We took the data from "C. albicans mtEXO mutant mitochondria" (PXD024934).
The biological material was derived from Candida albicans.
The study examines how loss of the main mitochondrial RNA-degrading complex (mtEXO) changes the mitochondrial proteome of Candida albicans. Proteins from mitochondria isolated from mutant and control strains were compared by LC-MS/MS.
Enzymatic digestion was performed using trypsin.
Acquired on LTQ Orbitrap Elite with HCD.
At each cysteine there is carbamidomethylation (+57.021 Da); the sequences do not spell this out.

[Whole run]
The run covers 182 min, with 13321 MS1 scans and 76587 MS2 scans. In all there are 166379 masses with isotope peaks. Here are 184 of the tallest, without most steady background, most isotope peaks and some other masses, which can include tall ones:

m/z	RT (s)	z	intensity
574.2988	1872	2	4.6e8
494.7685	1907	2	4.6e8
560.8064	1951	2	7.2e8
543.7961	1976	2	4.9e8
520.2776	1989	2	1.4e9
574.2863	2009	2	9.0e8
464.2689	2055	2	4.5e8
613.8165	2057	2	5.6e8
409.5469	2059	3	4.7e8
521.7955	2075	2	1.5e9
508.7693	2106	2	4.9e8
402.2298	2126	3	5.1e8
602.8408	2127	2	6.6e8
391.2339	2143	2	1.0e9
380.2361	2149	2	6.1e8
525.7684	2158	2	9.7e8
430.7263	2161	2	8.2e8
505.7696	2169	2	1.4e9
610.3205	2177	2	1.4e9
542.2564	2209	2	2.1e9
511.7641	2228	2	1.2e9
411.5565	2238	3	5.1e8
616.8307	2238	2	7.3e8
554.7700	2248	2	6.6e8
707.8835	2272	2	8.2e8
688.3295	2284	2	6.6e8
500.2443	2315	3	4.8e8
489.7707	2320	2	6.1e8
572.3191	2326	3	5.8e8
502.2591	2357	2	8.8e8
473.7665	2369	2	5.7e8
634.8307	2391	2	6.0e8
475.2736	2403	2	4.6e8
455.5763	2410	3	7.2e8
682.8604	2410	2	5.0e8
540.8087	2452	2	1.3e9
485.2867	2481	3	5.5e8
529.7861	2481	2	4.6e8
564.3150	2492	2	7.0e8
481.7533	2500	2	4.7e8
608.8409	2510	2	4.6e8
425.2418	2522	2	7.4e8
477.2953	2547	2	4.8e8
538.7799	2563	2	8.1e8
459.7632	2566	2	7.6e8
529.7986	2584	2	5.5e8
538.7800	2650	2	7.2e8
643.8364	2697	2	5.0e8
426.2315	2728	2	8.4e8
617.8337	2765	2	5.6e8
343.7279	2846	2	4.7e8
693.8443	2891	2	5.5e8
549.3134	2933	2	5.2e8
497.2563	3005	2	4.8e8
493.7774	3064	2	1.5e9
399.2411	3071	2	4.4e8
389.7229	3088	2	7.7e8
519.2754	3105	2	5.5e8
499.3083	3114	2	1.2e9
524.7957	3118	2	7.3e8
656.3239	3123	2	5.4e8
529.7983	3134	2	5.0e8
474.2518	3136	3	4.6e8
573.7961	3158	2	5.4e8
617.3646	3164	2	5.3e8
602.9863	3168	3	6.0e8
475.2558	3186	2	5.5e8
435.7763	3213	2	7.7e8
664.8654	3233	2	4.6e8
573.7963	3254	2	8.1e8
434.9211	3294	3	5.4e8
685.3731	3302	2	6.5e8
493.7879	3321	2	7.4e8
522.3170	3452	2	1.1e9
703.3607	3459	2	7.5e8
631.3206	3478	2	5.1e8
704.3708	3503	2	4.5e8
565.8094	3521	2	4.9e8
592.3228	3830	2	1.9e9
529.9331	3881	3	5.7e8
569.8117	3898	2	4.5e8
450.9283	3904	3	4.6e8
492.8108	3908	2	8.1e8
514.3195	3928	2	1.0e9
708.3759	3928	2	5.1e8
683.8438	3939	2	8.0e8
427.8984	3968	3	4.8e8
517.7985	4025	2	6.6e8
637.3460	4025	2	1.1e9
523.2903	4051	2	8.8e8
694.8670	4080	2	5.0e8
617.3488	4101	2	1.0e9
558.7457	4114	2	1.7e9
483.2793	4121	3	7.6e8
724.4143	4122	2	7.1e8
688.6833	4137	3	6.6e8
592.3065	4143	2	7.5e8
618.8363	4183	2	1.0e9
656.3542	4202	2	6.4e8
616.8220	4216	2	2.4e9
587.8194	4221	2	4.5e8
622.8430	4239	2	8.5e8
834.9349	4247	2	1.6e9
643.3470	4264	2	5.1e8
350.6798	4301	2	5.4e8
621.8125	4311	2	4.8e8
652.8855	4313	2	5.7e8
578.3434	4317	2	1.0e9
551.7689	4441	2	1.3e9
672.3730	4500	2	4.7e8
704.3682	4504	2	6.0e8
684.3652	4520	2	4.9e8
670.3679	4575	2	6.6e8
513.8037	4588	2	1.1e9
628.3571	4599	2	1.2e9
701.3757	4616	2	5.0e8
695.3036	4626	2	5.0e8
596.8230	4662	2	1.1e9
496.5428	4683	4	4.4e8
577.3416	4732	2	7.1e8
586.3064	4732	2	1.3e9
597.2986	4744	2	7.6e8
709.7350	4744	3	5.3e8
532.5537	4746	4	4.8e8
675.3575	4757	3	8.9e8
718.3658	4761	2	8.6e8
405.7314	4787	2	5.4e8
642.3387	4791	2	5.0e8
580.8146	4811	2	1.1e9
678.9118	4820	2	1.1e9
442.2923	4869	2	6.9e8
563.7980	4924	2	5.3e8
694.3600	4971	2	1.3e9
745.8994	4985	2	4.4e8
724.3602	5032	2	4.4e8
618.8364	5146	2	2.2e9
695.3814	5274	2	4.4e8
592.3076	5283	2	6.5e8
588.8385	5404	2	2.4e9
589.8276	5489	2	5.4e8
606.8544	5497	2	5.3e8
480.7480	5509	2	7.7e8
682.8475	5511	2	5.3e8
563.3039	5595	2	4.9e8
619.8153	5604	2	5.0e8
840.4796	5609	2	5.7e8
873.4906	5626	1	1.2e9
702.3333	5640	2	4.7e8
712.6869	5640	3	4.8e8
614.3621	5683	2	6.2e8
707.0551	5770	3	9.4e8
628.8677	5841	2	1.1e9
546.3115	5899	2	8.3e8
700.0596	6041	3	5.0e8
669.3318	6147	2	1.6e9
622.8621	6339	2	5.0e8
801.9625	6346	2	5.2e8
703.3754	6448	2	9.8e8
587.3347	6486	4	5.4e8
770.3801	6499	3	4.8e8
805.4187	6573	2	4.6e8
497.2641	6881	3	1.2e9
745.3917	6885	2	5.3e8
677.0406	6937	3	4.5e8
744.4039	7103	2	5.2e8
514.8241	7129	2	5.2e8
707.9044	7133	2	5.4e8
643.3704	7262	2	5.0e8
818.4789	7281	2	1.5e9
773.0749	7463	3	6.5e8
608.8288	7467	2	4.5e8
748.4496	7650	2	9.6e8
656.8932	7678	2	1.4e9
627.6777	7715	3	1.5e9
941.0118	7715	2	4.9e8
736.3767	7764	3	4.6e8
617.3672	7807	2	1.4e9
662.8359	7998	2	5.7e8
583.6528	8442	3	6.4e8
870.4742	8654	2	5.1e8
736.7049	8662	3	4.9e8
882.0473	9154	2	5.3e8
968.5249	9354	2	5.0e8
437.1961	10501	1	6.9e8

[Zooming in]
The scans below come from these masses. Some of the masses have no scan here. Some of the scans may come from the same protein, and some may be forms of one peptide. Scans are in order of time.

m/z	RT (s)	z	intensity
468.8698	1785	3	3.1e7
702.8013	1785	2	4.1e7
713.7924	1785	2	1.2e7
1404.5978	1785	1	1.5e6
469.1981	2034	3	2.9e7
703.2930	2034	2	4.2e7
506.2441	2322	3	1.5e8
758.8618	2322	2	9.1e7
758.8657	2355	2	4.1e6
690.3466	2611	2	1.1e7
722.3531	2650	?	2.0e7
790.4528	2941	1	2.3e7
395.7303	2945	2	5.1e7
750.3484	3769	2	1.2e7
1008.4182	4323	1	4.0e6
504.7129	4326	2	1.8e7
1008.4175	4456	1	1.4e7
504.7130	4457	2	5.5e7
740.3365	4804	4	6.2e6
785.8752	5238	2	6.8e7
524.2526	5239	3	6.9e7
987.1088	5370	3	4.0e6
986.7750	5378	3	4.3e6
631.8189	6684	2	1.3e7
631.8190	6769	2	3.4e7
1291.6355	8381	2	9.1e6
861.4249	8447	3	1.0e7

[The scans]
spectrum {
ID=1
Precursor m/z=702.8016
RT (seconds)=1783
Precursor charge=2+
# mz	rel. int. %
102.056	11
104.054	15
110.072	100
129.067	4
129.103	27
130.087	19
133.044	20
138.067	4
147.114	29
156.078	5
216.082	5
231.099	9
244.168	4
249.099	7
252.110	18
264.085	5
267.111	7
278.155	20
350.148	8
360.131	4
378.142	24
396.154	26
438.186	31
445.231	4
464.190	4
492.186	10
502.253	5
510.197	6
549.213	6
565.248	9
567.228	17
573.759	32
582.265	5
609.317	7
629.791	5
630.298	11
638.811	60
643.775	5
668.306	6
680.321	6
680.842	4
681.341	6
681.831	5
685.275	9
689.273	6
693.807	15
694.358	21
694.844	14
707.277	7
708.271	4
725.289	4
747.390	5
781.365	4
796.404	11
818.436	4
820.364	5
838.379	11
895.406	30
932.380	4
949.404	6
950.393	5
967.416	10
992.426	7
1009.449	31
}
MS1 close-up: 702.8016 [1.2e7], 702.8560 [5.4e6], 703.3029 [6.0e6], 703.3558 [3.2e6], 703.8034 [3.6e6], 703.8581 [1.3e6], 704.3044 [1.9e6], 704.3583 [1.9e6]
Annotation: a1 = 102.056, immonium M = 104.054, immonium H = 110.072, y1-18 = 129.103, y1-17 = 130.087, immonium C(cam) = 133.044, y1 = 147.114, a2 = 231.099, internal EH-18 = 249.099, internal HN = 252.110, internal EH = 267.111, y2 = 278.155, b3-18 = 378.142, b3 = 396.154, y3 = 438.186, b4-18 = 492.186, b4 = 510.197, b5-18 = 549.213, y10-17^2+ = 565.248, y4 = 567.228, y10^2+ = 573.759, y5 = 680.321, b7-18 = 707.277, b7 = 725.289, y6 = 781.365, b8-18 = 820.364, b8 = 838.379, y8 = 895.406, b9-18 = 949.404, b9-17 = 950.393, b9 = 967.416, y9-17 = 992.426, y9 = 1009.449
Possible peptides:
  EEHNGGTLECMK | 99%
Protein: NADH-ubiquinone oxidoreductase (CAALFM_CR02620CA, Q5A222)

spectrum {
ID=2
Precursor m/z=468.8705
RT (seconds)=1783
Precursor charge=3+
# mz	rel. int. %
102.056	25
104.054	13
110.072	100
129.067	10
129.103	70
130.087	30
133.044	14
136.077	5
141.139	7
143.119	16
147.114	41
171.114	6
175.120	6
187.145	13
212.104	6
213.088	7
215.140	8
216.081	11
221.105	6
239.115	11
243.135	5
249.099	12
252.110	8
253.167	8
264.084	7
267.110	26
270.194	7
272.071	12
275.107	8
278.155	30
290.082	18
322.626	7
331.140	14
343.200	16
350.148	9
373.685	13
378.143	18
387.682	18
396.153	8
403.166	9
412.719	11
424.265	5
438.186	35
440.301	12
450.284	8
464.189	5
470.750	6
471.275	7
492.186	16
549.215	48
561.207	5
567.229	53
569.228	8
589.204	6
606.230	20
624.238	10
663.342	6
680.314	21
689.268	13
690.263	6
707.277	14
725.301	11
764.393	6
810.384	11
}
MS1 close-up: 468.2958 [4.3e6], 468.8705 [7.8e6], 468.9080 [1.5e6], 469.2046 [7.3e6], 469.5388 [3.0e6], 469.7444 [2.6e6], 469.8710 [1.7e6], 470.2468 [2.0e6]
Same neutral mass as scan 1, in a different charge state and at about the same time. Recurring here: that scan's b3, y1, y2, y3, y4 and y5.
Annotation: a1 = 102.056, immonium M = 104.054, immonium H = 110.072, y1-18 = 129.103, y1-17 = 130.087, immonium C(cam) = 133.044, y1 = 147.114, internal TL-28 = 187.145, internal TL = 215.140, internal EH-28 = 239.115, internal LE = 243.135, internal EH-18 = 249.099, internal HN = 252.110, internal EH = 267.110, internal EC-18 = 272.071, b5-18^2+ = 275.107, y2 = 278.155, internal EC = 290.082, b3-18 = 378.143, b3 = 396.153, internal LEC = 403.166, y3 = 438.186, b4-18 = 492.186, y4-18 = 549.215, y4 = 567.229, b6-18 = 606.230, b6 = 624.238, y5 = 680.314, b7-18 = 707.277
Possible peptides:
  EEHNGGTLECMK | 95%
Protein: NADH-ubiquinone oxidoreductase (CAALFM_CR02620CA, Q5A222)

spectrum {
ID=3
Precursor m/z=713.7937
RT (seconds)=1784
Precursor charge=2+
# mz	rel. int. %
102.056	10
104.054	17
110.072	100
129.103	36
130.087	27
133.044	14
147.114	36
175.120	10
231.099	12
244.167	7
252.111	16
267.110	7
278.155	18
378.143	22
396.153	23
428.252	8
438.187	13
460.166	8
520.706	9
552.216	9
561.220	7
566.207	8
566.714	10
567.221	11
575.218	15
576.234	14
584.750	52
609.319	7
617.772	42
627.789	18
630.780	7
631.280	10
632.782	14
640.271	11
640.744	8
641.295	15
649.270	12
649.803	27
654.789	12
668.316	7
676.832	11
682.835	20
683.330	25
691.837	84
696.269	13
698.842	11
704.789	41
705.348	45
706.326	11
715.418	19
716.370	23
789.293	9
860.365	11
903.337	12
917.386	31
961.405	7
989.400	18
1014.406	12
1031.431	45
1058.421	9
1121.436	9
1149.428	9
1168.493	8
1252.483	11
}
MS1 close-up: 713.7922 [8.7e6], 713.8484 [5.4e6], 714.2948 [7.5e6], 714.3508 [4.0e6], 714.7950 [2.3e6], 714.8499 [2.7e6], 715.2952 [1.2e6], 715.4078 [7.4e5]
Compared with scan 2, this peptide measures about 21.98 Da heavier. Recurring here: scan 2's b3, y1, y2 and y3.
Annotation: a1 = 102.056, immonium M = 104.054, immonium H = 110.072, y1-18 = 129.103, y1-17 = 130.087, immonium C(cam) = 133.044, y1 = 147.114, a2 = 231.099, internal HN = 252.111, internal EH = 267.110, y2 = 278.155, b3-18 = 378.143, b3 = 396.153, y3 = 438.187, b5 = 567.221, b10^2+ = 575.218, y10-17^2+ = 576.234, y10^2+ = 584.750, y11-18^2+ = 640.271, b11^2+ = 640.744, y11^2+ = 649.270, precursor-18^2+ = 704.789, y7 = 860.365, y8 = 917.386, a9 = 961.405, b9 = 989.400, y9-17 = 1014.406, y9 = 1031.431, a10 = 1121.436, b10 = 1149.428, y10 = 1168.493
Possible peptides:
  EEHNGGTLECMK + a sodium ion in place of a proton (+21.982 Da) (site open) | 90%
Protein: NADH-ubiquinone oxidoreductase (CAALFM_CR02620CA, Q5A222)

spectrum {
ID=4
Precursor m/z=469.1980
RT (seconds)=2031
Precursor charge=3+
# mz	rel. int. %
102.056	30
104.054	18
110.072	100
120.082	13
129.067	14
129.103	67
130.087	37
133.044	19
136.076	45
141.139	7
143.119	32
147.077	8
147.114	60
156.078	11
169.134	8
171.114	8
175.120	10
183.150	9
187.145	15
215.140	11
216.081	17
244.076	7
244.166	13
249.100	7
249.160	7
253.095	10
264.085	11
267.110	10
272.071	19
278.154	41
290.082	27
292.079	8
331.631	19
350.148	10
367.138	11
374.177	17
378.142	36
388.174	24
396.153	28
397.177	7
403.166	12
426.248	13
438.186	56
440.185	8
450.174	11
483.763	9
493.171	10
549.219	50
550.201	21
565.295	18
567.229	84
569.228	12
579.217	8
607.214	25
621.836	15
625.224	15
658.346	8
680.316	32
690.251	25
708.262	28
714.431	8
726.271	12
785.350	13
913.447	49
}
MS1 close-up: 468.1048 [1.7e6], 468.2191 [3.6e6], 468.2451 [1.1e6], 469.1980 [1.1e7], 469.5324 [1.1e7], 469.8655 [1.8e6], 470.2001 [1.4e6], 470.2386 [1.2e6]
Against scan 2, this peptide measures about 0.98 Da heavier. The peaks in common include that scan's b3, y1, y2, y3, y4 and y5. Moved by the same mass: that scan's b6 to 625.224.
Annotation: a1 = 102.056, immonium M = 104.054, immonium H = 110.072, y1-18 = 129.103, y1-17 = 130.087, immonium C(cam) = 133.044, y1 = 147.114, internal TL-28 = 187.145, internal TL = 215.140, internal EH-18 = 249.100, internal HN(+0.98) = 253.095, internal CM-28 = 264.085, internal EH = 267.110, internal EC-18 = 272.071, y2 = 278.154, internal EC = 290.082, internal CM = 292.079, internal HN(+0.98)GG = 367.138, b3-18 = 378.142, b3 = 396.153, internal LEC = 403.166, y3 = 438.186, b4-18 = 493.171, y4-18 = 549.219, y4-17 = 550.201, y4 = 567.229, b6-18 = 607.214, b6 = 625.224, y5 = 680.316, b7-18 = 708.262, b7 = 726.271
Possible peptides:
  EEHN(+0.98)GGTLECMK | 95%
Protein: NADH-ubiquinone oxidoreductase (CAALFM_CR02620CA, Q5A222)

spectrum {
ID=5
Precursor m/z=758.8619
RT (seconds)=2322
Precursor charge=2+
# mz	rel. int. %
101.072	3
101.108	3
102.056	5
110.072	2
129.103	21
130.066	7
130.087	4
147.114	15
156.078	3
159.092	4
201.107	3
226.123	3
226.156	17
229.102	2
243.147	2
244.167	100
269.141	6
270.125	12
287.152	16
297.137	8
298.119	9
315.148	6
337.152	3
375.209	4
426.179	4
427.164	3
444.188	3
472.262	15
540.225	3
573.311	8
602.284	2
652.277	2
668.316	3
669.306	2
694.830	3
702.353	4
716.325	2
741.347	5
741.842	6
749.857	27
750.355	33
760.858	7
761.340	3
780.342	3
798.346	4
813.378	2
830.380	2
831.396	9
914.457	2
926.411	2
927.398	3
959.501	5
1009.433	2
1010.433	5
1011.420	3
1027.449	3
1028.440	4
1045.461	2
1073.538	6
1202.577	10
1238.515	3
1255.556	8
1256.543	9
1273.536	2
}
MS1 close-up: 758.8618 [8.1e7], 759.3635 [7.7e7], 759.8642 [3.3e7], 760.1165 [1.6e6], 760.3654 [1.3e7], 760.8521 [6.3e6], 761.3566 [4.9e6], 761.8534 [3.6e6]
Annotation: a1 = 101.072, immonium K = 101.108, immonium E = 102.056, y1-18 = 129.103, y1-17 = 130.087, y1 = 147.114, immonium W = 159.092, internal PM-28 = 201.107, y2-18 = 226.156, internal PM = 229.102, internal NK = 243.147, y2 = 244.167, a2 = 287.152, b2-18 = 297.137, b2-17 = 298.119, b2 = 315.148, y3 = 375.209, b3-18 = 426.179, b3-17 = 427.164, b3 = 444.188, y4 = 472.262, b4-18 = 540.225, y5 = 573.311, b5-18 = 668.316, b5-17 = 669.306, y11^2+ = 694.830, y6 = 702.353, precursor-18^2+ = 749.857, precursor-17^2+ = 750.355, b6-17 = 798.346, y7-18 = 813.378, y7 = 831.396, b7-18 = 926.411, b7-17 = 927.398, y8 = 959.501, b8-18 = 1027.449, b8-17 = 1028.440, b8 = 1045.461, y9 = 1073.538, y10 = 1202.577, b10-18 = 1255.556, b10-17 = 1256.543
Possible peptides:
  QWENKEETPMPK | 99%
Protein: NADH-ubiquinone oxidoreductase (CAALFM_CR02620CA, Q5A222)

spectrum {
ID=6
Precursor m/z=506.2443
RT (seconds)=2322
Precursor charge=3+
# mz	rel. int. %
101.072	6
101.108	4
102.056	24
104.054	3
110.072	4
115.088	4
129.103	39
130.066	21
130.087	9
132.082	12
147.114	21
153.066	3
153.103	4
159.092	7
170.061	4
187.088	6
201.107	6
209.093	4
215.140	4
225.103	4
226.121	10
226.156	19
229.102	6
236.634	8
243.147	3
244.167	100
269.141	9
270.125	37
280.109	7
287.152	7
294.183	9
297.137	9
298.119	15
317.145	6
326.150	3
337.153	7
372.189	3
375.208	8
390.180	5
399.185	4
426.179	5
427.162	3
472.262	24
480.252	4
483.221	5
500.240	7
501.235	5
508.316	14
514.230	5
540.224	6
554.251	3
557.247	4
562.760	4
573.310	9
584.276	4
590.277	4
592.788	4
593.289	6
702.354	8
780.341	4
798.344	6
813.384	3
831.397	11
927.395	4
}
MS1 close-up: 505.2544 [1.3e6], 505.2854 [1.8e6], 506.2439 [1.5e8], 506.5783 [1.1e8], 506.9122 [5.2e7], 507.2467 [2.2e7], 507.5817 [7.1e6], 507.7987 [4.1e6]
Same neutral mass as scan 5, in a different charge state and at about the same time. Recurring here: that scan's y1, y2, y3, y4, y5, y6 and y7.
Annotation: a1 = 101.072, immonium K = 101.108, immonium E = 102.056, immonium M = 104.054, y1-18 = 129.103, y1-17 = 130.087, y1 = 147.114, immonium W = 159.092, internal PM-28 = 201.107, y2-18 = 226.156, internal PM = 229.102, y4^2+ = 236.634, internal NK = 243.147, y2 = 244.167, a2 = 287.152, b2-18 = 297.137, b2-17 = 298.119, internal ENK = 372.189, y3 = 375.208, b6-18^2+ = 399.185, b3-18 = 426.179, b3-17 = 427.162, y4 = 472.262, y8^2+ = 480.252, precursor-18^3+ = 500.240, internal ENKE = 501.235, b8-18^2+ = 514.230, b4-18 = 540.224, b9-18^2+ = 562.760, y5 = 573.310, y10-18^2+ = 592.788, y10-18^2+ isotope = 593.289, y6 = 702.354, b6-17 = 798.344, y7-18 = 813.384, y7 = 831.397, b7-17 = 927.395
Possible peptides:
  QWENKEETPMPK | 99%
Protein: NADH-ubiquinone oxidoreductase (CAALFM_CR02620CA, Q5A222)

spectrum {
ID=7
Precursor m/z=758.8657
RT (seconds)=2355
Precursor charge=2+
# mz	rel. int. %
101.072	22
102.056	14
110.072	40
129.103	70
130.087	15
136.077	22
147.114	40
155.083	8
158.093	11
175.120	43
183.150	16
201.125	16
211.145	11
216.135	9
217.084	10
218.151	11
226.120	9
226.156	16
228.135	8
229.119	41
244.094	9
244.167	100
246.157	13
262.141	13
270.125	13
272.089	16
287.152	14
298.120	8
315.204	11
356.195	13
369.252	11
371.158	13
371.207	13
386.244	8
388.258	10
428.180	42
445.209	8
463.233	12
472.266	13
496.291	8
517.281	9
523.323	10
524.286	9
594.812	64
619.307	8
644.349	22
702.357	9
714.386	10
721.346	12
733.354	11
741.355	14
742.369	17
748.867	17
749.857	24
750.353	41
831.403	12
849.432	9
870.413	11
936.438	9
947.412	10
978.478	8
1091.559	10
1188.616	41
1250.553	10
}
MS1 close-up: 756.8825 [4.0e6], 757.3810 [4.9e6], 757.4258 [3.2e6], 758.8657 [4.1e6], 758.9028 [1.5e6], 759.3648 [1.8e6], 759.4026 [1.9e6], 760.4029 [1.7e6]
Same neutral mass as scan 6, at another charge. Recurring here: scan 6's y1, y2, y4, y6 and y7.
Annotation: a1 = 101.072, immonium E = 102.056, y1-18 = 129.103, y1-17 = 130.087, y1 = 147.114, y2-18 = 226.156, y2 = 244.167, a2 = 287.152, b2-17 = 298.120, y4 = 472.266, y6 = 702.357, precursor-18^2+ = 749.857, precursor-17^2+ = 750.353, y7 = 831.403
Possible peptides:
  QWENKEETPMPK | 90%
Protein: NADH-ubiquinone oxidoreductase (CAALFM_CR02620CA, Q5A222)

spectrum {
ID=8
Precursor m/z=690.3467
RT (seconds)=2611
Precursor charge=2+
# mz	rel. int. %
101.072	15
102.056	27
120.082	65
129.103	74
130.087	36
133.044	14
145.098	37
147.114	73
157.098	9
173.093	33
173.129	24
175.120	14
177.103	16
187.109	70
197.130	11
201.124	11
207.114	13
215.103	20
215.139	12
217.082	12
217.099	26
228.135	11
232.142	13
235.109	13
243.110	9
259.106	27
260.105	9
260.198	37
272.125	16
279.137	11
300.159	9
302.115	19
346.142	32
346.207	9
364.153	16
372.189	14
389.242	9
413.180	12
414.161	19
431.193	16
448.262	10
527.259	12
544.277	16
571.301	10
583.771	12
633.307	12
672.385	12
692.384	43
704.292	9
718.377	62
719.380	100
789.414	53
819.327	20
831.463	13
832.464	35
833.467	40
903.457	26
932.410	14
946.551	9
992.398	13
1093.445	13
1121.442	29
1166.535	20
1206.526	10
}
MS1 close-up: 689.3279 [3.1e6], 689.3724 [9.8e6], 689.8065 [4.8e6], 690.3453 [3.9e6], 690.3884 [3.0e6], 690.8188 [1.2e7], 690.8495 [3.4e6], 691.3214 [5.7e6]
Annotation: -
Possible peptides: unassigned

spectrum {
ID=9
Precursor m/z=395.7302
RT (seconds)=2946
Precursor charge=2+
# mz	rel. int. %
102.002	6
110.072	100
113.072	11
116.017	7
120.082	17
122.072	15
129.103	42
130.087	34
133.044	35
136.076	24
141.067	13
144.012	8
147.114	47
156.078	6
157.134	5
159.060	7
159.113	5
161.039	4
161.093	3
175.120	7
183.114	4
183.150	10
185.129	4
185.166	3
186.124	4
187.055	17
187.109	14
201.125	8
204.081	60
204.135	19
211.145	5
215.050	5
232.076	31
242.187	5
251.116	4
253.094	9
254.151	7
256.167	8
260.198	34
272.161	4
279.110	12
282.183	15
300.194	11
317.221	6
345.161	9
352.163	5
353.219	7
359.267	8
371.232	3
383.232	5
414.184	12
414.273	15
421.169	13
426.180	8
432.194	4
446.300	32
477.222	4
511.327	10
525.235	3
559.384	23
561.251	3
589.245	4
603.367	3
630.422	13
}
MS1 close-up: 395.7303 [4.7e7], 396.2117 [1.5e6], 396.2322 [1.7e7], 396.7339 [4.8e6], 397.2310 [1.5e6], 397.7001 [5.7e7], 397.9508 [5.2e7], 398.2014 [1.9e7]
Annotation: y1-18 = 129.103, y1-17 = 130.087, a1 = 133.044, y1 = 147.114, a2 = 204.081, b2 = 232.076, y2-18 = 242.187, internal AIS-18 = 254.151, y2 = 260.198, internal AIS = 272.161, internal ISV-18 = 282.183, internal ISV = 300.194, b3 = 345.161, y3 = 359.267, internal AISV = 371.232, b4-18 = 414.184, b4 = 432.194, y4 = 446.300, y5 = 559.384, y6 = 630.422
Possible peptides:
  CAISVLK | 99%
Protein: NADH-ubiquinone oxidoreductase (CAALFM_CR02620CA, Q5A222)

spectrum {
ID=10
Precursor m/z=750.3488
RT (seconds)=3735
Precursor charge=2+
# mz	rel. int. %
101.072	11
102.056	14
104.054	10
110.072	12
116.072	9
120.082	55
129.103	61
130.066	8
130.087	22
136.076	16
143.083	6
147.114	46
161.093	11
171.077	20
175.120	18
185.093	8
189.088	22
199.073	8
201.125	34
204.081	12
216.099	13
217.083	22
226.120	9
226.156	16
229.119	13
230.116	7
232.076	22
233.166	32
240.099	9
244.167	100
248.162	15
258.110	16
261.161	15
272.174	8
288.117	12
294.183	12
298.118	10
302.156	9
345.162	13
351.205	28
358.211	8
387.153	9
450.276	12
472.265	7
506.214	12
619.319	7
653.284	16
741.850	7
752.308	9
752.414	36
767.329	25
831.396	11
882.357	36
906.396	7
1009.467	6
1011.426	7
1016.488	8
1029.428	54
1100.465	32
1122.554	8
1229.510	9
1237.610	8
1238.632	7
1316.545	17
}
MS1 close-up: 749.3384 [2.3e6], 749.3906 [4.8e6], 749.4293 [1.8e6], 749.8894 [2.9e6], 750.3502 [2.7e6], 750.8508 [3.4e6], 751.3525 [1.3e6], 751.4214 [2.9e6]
Relative to scan 5, this peptide measures about 17.03 Da lighter. The peaks in common include scan 5's y1, y2, y4 and y7. Shifted by that mass: scan 5's b2 to 298.118.
Annotation: immonium Q = 101.072, immonium E = 102.056, immonium M = 104.054, y1-18 = 129.103, y1-17 = 130.087, y1 = 147.114, y2-18 = 226.156, y2 = 244.167, b2 = 298.118, y4 = 472.265, b8-17^2+ = 506.214, y7 = 831.396
Possible peptides:
  (-17.03)-QWENKEETPMPK | 90%
Protein: NADH-ubiquinone oxidoreductase (CAALFM_CR02620CA, Q5A222)

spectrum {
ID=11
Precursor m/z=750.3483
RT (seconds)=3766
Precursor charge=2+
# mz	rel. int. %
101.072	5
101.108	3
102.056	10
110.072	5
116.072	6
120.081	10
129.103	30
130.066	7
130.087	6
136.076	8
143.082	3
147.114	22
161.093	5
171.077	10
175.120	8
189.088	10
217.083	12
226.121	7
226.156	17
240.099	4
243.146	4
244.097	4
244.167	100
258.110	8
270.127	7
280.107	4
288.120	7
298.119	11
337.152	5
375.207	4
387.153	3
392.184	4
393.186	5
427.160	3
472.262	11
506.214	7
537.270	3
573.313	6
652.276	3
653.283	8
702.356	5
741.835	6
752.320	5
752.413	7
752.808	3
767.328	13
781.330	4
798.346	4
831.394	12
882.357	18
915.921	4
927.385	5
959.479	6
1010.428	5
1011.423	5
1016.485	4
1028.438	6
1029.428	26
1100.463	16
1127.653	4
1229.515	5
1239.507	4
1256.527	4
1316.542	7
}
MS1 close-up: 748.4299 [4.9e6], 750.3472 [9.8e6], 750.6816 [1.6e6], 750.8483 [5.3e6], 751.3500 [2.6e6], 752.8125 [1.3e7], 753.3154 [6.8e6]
The same precursor as scan 10. Shared peaks include scan 10's b2, y1, y2, y4 and y7.
Annotation: immonium Q = 101.072, immonium K = 101.108, immonium E = 102.056, y1-18 = 129.103, y1-17 = 130.087, y1 = 147.114, y2-18 = 226.156, internal NK = 243.146, y2 = 244.167, a2 = 270.127, b2-18 = 280.107, b2 = 298.119, y3 = 375.207, b3 = 427.160, y4 = 472.262, b8-17^2+ = 506.214, y9^2+ = 537.270, y5 = 573.313, b5-17 = 652.276, y6 = 702.356, precursor-17^2+ = 741.835, b6 = 798.346, y7 = 831.394, b7 = 927.385, y8 = 959.479, b8-18 = 1010.428, b8-17 = 1011.423, b8 = 1028.438, b10-17 = 1239.507, b10 = 1256.527
Possible peptides:
  (-17.03)-QWENKEETPMPK | 99%
Protein: NADH-ubiquinone oxidoreductase (CAALFM_CR02620CA, Q5A222)

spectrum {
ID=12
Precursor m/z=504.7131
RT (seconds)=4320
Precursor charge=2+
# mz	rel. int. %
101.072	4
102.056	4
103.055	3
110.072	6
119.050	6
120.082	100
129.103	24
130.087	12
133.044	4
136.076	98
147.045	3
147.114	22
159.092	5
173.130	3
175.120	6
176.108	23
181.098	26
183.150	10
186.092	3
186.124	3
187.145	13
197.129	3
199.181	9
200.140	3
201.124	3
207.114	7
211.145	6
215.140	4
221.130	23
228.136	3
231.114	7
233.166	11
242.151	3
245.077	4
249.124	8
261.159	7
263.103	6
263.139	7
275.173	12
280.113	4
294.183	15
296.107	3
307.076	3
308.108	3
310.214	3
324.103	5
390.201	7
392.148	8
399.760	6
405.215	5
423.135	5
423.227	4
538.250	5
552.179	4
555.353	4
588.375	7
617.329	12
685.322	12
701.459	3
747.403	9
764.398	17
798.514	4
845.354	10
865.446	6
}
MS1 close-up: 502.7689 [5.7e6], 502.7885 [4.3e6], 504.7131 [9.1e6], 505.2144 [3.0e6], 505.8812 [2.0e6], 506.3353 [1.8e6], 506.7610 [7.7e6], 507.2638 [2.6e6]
Annotation: immonium E = 102.056, immonium F = 120.082, y1-18 = 129.103, y1-17 = 130.087, immonium C(cam) = 133.044, immonium Y = 136.076, y1 = 147.114, internal DE = 245.077, internal FD = 263.103, internal CF-28 = 280.113, y2 = 294.183, a2 = 296.107, internal CF = 308.108, b2 = 324.103, internal FDE = 392.148, y3-18 = 405.215, internal CFD = 423.135, y3 = 423.227, y4 = 538.250, internal CFDE = 552.179, y5 = 685.322, y6 = 845.354
Possible peptides:
  YCFDEFK | 99%
Protein: NADH-ubiquinone oxidoreductase (CAALFM_CR02620CA, Q5A222)

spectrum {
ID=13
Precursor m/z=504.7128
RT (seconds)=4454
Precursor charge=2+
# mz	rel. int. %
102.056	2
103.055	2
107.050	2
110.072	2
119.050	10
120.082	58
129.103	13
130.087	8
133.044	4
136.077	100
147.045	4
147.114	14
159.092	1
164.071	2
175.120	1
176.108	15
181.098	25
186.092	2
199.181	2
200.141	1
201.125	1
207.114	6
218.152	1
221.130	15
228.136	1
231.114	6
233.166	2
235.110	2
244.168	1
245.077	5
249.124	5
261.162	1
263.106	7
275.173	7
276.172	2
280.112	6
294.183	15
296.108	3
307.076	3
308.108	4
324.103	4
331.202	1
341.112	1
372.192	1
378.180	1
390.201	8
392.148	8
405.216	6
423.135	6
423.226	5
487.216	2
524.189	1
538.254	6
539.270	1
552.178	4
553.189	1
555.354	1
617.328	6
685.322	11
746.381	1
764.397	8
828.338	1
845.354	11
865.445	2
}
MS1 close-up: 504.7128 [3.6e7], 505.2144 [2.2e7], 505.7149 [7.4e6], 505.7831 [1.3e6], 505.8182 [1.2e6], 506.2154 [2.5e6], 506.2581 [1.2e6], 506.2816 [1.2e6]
The same precursor as scan 12, but 2 min later. The peaks in common include that scan's b2, y1, y2, y3, y4, y5 and y6.
Annotation: immonium E = 102.056, immonium F = 120.082, y1-18 = 129.103, y1-17 = 130.087, immonium C(cam) = 133.044, immonium Y = 136.077, y1 = 147.114, internal FD-28 = 235.110, internal DE = 245.077, internal FD = 263.106, y2-18 = 276.172, internal CF-28 = 280.112, y2 = 294.183, a2 = 296.108, internal CF = 308.108, b2 = 324.103, internal FDE = 392.148, y3-18 = 405.216, internal CFD = 423.135, y3 = 423.226, y4 = 538.254, internal CFDE = 552.178, y5 = 685.322, y6 = 845.354
Possible peptides:
  YCFDEFK | 99%
Protein: NADH-ubiquinone oxidoreductase (CAALFM_CR02620CA, Q5A222)

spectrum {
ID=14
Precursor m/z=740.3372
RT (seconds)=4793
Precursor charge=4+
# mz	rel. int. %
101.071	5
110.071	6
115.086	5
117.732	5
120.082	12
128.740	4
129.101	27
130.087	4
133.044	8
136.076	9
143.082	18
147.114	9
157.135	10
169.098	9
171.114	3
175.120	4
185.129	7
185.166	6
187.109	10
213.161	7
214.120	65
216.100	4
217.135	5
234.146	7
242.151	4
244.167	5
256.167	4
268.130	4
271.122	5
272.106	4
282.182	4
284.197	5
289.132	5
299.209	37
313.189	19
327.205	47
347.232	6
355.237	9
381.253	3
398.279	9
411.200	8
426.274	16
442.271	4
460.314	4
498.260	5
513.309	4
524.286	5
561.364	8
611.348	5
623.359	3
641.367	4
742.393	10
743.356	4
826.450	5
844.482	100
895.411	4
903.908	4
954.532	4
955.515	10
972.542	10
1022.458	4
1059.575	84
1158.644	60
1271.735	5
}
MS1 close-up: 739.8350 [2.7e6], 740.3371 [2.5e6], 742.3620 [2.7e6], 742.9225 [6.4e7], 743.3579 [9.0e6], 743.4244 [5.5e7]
Annotation: immonium H = 110.071, immonium F = 120.082, y1-18 = 129.101, y1-17 = 130.087, a1 = 133.044, y1 = 147.114, b2-18 = 271.122, b2-17 = 272.106, b2 = 289.132, y8 = 895.411, b16-18^2+ = 1022.458
Possible peptides:
  CKPFNEDFLLCKEEHNGGTLECMK via the M+2 peak | 25%
  CKPFNEDFLLCKEEHN(+0.98)GGTLECMK via the M+1 peak | 15%
Deamidation and a 13C precursor both add about 1 Da.
Protein: NADH-ubiquinone oxidoreductase (CAALFM_CR02620CA, Q5A222), if the peptide is right

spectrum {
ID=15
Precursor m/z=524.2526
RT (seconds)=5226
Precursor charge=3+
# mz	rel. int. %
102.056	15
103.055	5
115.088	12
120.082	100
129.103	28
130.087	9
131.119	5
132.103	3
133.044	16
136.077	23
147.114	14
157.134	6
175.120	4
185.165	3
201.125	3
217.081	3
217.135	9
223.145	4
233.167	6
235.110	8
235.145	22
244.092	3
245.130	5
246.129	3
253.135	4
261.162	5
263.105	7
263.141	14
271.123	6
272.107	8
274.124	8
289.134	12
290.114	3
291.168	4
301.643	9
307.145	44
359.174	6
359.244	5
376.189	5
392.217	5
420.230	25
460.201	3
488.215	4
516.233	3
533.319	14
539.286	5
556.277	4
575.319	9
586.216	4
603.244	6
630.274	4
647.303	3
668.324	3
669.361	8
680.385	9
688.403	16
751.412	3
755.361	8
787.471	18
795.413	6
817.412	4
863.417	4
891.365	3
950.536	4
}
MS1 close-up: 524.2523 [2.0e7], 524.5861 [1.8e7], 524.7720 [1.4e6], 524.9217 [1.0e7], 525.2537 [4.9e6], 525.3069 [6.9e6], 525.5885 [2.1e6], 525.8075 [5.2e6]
Annotation: immonium E = 102.056, immonium F = 120.082, y1-18 = 129.103, y1-17 = 130.087, a1 = 133.044, y1 = 147.114, internal PF-28 = 217.135, internal FL-28 = 233.167, internal DF-28 = 235.110, internal NE = 244.092, internal PF = 245.130, internal LC-28 = 246.129, internal FL = 261.162, internal DF = 263.105, b2-18 = 271.123, b2-17 = 272.107, internal LC = 274.124, b2 = 289.134, y2 = 307.145, internal PFN = 359.174, internal DFL = 376.189, y3 = 420.230, internal PFNE = 488.215, b4-17 = 516.233, y4 = 533.319, internal PFNED = 603.244, b5-17 = 630.274, b5 = 647.303, y5 = 680.385, y6 = 795.413, b7 = 891.365
Possible peptides:
  CKPFNEDFLLCK | 99%
Protein: NADH-ubiquinone oxidoreductase (CAALFM_CR02620CA, Q5A222)
Probable co-eluting peptide: KPNESIFSEFTGSK [z=3] - y3 = 291.168, y4 = 392.217, y5 = 539.286, b5 = 556.277, b6 = 669.361, y7 = 755.361

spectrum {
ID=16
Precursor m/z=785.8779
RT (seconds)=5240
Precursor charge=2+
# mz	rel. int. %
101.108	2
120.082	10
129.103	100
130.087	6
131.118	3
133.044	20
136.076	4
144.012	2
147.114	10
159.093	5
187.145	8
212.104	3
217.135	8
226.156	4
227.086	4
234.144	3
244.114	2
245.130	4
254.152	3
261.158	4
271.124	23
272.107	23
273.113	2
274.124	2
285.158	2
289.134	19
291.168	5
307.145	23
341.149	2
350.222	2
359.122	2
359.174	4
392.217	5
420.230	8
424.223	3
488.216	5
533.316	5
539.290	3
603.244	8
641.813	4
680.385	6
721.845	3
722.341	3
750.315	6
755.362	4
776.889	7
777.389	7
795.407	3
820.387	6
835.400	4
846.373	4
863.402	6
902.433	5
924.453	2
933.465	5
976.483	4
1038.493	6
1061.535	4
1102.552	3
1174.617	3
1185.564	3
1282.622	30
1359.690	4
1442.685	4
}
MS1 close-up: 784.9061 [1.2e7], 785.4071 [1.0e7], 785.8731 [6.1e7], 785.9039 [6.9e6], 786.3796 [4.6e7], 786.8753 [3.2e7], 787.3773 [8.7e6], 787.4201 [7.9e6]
The same neutral mass as scan 15, in a different charge state and at about the same time. Recurring here: scan 15's b2, y1, y2, y3, y4, y5 and y6.
Annotation: immonium K = 101.108, immonium F = 120.082, y1-18 = 129.103, y1-17 = 130.087, a1 = 133.044, y1 = 147.114, internal PF-28 = 217.135, internal PF = 245.130, b2-18 = 271.124, b2-17 = 272.107, internal LC = 274.124, b2 = 289.134, y2 = 307.145, internal NED = 359.122, internal PFN = 359.174, y3 = 420.230, internal PFNE = 488.216, y4 = 533.316, internal PFNED = 603.244, y10^2+ = 641.813, y5 = 680.385, internal PFNEDF = 750.315, y6 = 795.407, y7 = 924.453, y8 = 1038.493, y9 = 1185.564, y10 = 1282.622
Possible peptides:
  CKPFNEDFLLCK | 99%
Protein: NADH-ubiquinone oxidoreductase (CAALFM_CR02620CA, Q5A222)
Probable co-eluting peptide: KPNESIFSEFTGSK [z=2] - b2 = 226.156, y2 = 234.144, y3 = 291.168, y4 = 392.217, y7 = 755.362, y8 = 902.433, y10 = 1102.552, y13 = 1442.685

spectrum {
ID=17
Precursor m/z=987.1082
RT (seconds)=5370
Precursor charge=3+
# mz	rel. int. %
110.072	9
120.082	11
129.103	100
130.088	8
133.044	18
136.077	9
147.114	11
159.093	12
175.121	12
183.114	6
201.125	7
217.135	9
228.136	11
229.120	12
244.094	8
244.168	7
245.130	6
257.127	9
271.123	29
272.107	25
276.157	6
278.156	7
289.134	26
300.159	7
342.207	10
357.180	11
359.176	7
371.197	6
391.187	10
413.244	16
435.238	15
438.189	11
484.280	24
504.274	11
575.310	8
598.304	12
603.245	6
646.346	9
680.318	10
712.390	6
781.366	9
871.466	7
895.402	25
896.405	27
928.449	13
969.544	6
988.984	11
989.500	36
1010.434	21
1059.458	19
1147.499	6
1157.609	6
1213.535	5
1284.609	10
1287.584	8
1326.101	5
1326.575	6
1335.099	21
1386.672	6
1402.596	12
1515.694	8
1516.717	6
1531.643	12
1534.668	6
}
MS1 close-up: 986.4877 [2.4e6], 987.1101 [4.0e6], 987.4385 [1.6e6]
Annotation: immonium H = 110.072, immonium F = 120.082, y1-18 = 129.103, y1-17 = 130.088, a1 = 133.044, y1 = 147.114, b2-18 = 271.123, b2-17 = 272.107, y2 = 278.156, b2 = 289.134, internal PFN = 359.176, y6^2+ = 391.187, y3 = 438.189, internal PFNED = 603.245, y5 = 680.318, y6 = 781.366, y8 = 895.402, y8 isotope = 896.405, y9 = 1010.434, y10 = 1147.499, y22-18^2+ = 1326.101, y22-17^2+ = 1326.575, y22^2+ = 1335.099
Possible peptides:
  CKPFNEDFLLCKEEHN(+0.98)GGTLECMK via the M+2 peak | 90%
Protein: NADH-ubiquinone oxidoreductase (CAALFM_CR02620CA, Q5A222)

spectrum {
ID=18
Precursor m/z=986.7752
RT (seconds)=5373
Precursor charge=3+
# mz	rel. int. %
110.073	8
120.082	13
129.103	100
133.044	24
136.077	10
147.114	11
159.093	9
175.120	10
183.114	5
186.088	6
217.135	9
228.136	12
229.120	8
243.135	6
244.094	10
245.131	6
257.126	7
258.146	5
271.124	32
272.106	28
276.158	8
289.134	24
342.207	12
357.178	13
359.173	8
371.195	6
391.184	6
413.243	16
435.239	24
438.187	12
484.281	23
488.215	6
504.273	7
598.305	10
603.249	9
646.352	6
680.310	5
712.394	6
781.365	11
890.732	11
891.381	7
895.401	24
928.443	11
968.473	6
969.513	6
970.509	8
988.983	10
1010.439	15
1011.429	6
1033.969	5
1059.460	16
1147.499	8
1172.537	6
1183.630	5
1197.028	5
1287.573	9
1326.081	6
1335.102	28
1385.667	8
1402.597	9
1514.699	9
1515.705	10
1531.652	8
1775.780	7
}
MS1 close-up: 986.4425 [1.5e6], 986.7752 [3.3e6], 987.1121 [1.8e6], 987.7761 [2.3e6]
Annotation: immonium H = 110.073, immonium F = 120.082, y1-18 = 129.103, a1 = 133.044, y1 = 147.114, b2-18 = 271.124, b2-17 = 272.106, b2 = 289.134, internal PFN = 359.173, y6^2+ = 391.184, y3 = 438.187, internal PFNE = 488.215, internal PFNED = 603.249, y5 = 680.310, y6 = 781.365, b7 = 891.381, y8 = 895.401, y9 = 1010.439, y17^2+ = 1033.969, y10 = 1147.499, y22-18^2+ = 1326.081, y22^2+ = 1335.102
Possible peptides:
  CKPFNEDFLLCKEEHN(+0.98)GGTLECMK via the M+1 peak | 90%
Protein: NADH-ubiquinone oxidoreductase (CAALFM_CR02620CA, Q5A222)

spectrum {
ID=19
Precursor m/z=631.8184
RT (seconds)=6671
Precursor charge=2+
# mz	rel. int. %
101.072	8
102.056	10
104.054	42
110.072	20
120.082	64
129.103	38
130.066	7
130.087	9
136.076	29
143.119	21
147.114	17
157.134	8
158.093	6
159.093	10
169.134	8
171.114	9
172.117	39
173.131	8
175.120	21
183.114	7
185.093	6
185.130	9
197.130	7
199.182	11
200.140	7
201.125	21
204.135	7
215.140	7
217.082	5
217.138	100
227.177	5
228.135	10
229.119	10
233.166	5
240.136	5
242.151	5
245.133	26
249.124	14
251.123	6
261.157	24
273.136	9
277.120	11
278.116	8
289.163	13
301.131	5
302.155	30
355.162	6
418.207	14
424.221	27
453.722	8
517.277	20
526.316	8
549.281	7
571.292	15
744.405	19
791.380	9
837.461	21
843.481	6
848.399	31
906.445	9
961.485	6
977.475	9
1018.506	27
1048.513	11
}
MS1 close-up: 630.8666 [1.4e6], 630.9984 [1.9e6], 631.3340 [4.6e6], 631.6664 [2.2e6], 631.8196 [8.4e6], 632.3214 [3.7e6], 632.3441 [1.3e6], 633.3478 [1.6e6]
Annotation: immonium M = 104.054, immonium F = 120.082, y1-18 = 129.103, y1-17 = 130.087, immonium Y = 136.076, internal LG-28 = 143.119, y1 = 147.114, internal LG = 171.114, y2 = 204.135, a2 = 217.138, internal GLG = 228.135, b2 = 245.133, y3 = 261.157, internal GGY = 278.116, b3 = 302.155, y4 = 424.221, y5 = 571.292, y7 = 791.380, y8 = 848.399, y9 = 961.485, y10 = 1018.506
Possible peptides:
  MLGLGGYFYGGK | 99%
Protein: NADH-ubiquinone oxidoreductase (CAALFM_CR02620CA, Q5A222)

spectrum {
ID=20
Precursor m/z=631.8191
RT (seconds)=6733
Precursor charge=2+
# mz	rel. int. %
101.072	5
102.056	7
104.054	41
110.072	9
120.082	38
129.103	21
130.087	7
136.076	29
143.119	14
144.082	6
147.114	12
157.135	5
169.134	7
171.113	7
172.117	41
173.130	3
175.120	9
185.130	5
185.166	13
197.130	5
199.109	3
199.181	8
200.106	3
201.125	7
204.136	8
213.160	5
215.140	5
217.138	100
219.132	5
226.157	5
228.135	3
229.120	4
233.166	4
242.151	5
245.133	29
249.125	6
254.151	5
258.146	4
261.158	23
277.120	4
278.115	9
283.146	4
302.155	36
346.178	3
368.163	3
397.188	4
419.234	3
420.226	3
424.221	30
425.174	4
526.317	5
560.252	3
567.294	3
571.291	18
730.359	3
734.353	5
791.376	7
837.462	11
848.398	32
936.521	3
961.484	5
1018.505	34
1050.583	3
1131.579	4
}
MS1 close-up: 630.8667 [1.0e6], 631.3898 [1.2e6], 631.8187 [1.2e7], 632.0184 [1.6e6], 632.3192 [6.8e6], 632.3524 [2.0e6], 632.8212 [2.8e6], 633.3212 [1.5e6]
The same precursor as scan 19. Recurring here: that scan's y2, y3, y4, y5, y7, y8, y9 and y10.
Annotation: immonium M = 104.054, immonium F = 120.082, y1-18 = 129.103, y1-17 = 130.087, immonium Y = 136.076, internal LG-28 = 143.119, y1 = 147.114, internal LG = 171.113, y2 = 204.136, a2 = 217.138, internal GLG = 228.135, b2 = 245.133, y3 = 261.158, internal GGY = 278.115, b3 = 302.155, internal GYF = 368.163, y4 = 424.221, y5 = 571.291, y6 = 734.353, y7 = 791.376, y8 = 848.398, y9 = 961.484, y10 = 1018.505, y11 = 1131.579
Possible peptides:
  MLGLGGYFYGGK | 99%
Protein: NADH-ubiquinone oxidoreductase (CAALFM_CR02620CA, Q5A222)

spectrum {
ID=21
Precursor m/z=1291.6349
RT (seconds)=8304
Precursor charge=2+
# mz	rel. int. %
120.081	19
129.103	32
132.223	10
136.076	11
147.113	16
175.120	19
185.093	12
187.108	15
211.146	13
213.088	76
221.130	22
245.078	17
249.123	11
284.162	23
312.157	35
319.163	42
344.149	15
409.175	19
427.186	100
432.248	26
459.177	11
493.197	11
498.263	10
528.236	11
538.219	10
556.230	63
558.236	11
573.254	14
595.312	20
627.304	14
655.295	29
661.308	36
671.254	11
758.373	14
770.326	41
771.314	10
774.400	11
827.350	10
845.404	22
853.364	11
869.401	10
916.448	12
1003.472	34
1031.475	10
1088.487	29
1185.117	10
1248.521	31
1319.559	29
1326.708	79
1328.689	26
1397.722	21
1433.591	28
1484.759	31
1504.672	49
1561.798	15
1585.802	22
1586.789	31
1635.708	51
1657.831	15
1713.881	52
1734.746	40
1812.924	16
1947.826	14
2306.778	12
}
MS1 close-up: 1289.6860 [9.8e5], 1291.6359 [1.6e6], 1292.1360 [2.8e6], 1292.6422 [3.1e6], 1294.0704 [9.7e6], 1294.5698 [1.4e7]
Annotation: y1-18 = 129.103, immonium Y = 136.076, y1 = 147.113, internal PD-28 = 185.093, a2 = 187.108, internal PL = 211.146, internal PD = 213.088, internal DE = 245.078, a3 = 284.162, b3 = 312.157, y3 = 319.163, internal VDE = 344.149, b4-18 = 409.175, b4 = 427.186, y4 = 432.248, internal DVDE = 459.177, internal PDVDE = 556.230, y5 = 595.312, internal PDVDEV = 655.295, y6 = 758.373, b7 = 770.326, y7 = 845.404, b8 = 869.401, y8 = 916.448, y9 = 1003.472, y12 = 1326.708, y13 = 1397.722, y14 = 1484.759, b16-18 = 1561.798, y15 = 1585.802, y17 = 1713.881, y18 = 1812.924
Possible peptides:
  DVPDVDEVGATSAPLLSASYYIGDK | 95%
Protein: NADH-ubiquinone oxidoreductase (CAALFM_CR02620CA, Q5A222)

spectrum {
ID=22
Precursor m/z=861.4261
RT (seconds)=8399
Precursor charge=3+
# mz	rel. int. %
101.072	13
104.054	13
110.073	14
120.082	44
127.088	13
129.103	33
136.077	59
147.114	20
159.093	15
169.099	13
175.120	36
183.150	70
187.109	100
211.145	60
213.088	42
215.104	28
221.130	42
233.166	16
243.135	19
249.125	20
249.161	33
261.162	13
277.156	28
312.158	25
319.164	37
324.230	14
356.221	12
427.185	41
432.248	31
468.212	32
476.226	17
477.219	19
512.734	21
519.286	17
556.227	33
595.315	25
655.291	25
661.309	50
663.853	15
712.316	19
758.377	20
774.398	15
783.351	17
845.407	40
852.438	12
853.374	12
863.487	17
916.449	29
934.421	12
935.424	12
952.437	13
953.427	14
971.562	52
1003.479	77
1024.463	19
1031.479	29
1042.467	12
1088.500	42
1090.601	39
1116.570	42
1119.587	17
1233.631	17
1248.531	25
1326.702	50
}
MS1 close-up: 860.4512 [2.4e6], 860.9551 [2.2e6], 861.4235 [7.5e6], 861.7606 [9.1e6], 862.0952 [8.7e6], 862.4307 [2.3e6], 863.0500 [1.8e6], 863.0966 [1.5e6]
Same neutral mass as scan 21, at another charge, but 2 min later. Recurring here: scan 21's y3, y4, y5, y6, y7, y8, y9 and y12.
Annotation: y1-18 = 129.103, immonium Y = 136.077, y1 = 147.114, a2 = 187.109, b2 = 215.104, b3 = 312.158, y3 = 319.164, internal PLL = 324.230, b4 = 427.185, y4 = 432.248, internal PDVDE = 556.227, y5 = 595.315, y12^2+ = 663.853, y6 = 758.377, y7 = 845.407, y8 = 916.449, y9 = 1003.479, y10 = 1116.570, y12 = 1326.702
Possible peptides:
  DVPDVDEVGATSAPLLSASYYIGDK | 99%
Protein: NADH-ubiquinone oxidoreductase (CAALFM_CR02620CA, Q5A222)

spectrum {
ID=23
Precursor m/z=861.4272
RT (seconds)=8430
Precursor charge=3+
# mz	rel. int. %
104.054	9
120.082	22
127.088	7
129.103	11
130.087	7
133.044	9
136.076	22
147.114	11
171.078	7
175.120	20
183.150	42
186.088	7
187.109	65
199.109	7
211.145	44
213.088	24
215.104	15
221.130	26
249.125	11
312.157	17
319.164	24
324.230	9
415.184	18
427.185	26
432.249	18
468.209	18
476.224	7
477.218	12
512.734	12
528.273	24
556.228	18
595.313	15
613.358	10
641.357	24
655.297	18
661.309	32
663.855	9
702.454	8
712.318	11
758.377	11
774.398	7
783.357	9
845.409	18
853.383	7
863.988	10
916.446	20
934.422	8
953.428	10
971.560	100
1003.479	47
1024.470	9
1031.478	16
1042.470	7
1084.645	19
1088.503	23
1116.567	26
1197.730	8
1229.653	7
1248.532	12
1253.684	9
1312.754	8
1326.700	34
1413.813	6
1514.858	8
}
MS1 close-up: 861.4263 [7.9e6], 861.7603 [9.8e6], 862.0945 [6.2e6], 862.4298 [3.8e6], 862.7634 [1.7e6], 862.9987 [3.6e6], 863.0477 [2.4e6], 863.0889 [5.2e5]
Same precursor as scan 22. Recurring here: scan 22's y5, y6, y7, y8, y9, y10, y12 and y12^2+.
Annotation: y1-18 = 129.103, y1-17 = 130.087, immonium Y = 136.076, y1 = 147.114, a2 = 187.109, b2 = 215.104, b3 = 312.157, y3 = 319.164, internal PLL = 324.230, b4 = 427.185, y4 = 432.249, internal PDVDE = 556.228, y5 = 595.313, internal PDVDEV = 655.297, y12^2+ = 663.855, y6 = 758.377, y7 = 845.409, y8 = 916.446, y9 = 1003.479, y10 = 1116.567, y11 = 1229.653, y12 = 1326.700
Possible peptides:
  DVPDVDEVGATSAPLLSASYYIGDK | 99%
Protein: NADH-ubiquinone oxidoreductase (CAALFM_CR02620CA, Q5A222)

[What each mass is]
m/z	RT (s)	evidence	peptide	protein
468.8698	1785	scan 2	EEHNGGTLECMK	NADH-ubiquinone oxidoreductase (Q5A222)
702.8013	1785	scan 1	EEHNGGTLECMK	NADH-ubiquinone oxidoreductase (Q5A222)
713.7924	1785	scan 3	EEHNGGTLECMK + a sodium ion in place of a proton (+21.982 Da) (site open)	NADH-ubiquinone oxidoreductase (Q5A222)
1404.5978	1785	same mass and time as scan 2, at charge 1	EEHNGGTLECMK	NADH-ubiquinone oxidoreductase (Q5A222)
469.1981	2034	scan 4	EEHN(+0.98)GGTLECMK	NADH-ubiquinone oxidoreductase (Q5A222)
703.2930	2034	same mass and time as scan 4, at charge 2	EEHN(+0.98)GGTLECMK	NADH-ubiquinone oxidoreductase (Q5A222)
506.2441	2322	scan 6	QWENKEETPMPK	NADH-ubiquinone oxidoreductase (Q5A222)
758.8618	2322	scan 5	QWENKEETPMPK	NADH-ubiquinone oxidoreductase (Q5A222)
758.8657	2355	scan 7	QWENKEETPMPK	NADH-ubiquinone oxidoreductase (Q5A222)
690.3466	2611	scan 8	no label	-
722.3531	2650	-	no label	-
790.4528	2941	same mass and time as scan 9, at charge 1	CAISVLK	NADH-ubiquinone oxidoreductase (Q5A222)
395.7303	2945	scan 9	CAISVLK	NADH-ubiquinone oxidoreductase (Q5A222)
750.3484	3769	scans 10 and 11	(-17.03)-QWENKEETPMPK	NADH-ubiquinone oxidoreductase (Q5A222)
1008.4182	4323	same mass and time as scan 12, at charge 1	YCFDEFK	NADH-ubiquinone oxidoreductase (Q5A222)
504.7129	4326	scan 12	YCFDEFK	NADH-ubiquinone oxidoreductase (Q5A222)
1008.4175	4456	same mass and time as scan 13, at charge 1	YCFDEFK	NADH-ubiquinone oxidoreductase (Q5A222)
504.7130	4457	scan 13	YCFDEFK	NADH-ubiquinone oxidoreductase (Q5A222)
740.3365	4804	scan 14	CKPFNEDFLLCKEEHNGGTLECMK via the M+2 peak (only a guess)	NADH-ubiquinone oxidoreductase (Q5A222), if the peptide is right
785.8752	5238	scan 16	CKPFNEDFLLCK	NADH-ubiquinone oxidoreductase (Q5A222)
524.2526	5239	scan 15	CKPFNEDFLLCK	NADH-ubiquinone oxidoreductase (Q5A222)
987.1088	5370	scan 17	CKPFNEDFLLCKEEHN(+0.98)GGTLECMK via the M+2 peak	NADH-ubiquinone oxidoreductase (Q5A222)
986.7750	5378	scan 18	CKPFNEDFLLCKEEHN(+0.98)GGTLECMK via the M+1 peak	NADH-ubiquinone oxidoreductase (Q5A222)
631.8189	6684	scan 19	MLGLGGYFYGGK	NADH-ubiquinone oxidoreductase (Q5A222)
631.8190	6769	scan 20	MLGLGGYFYGGK	NADH-ubiquinone oxidoreductase (Q5A222)
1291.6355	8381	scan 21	DVPDVDEVGATSAPLLSASYYIGDK	NADH-ubiquinone oxidoreductase (Q5A222)
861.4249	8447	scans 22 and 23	DVPDVDEVGATSAPLLSASYYIGDK	NADH-ubiquinone oxidoreductase (Q5A222)

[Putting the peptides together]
- Scans 1, 2, 3, 4, 5, 6, 7, 9, 10, 11, 12, 13, 15, 16, 17, 18, 19, 20, 21, 22 and 23: 8 peptides of NADH-ubiquinone oxidoreductase (CAALFM_CR02620CA, Q5A222). These scans cover residues 1-73, 81-87 and 92-98 of its 175 residues. Scan 14 may belong here too.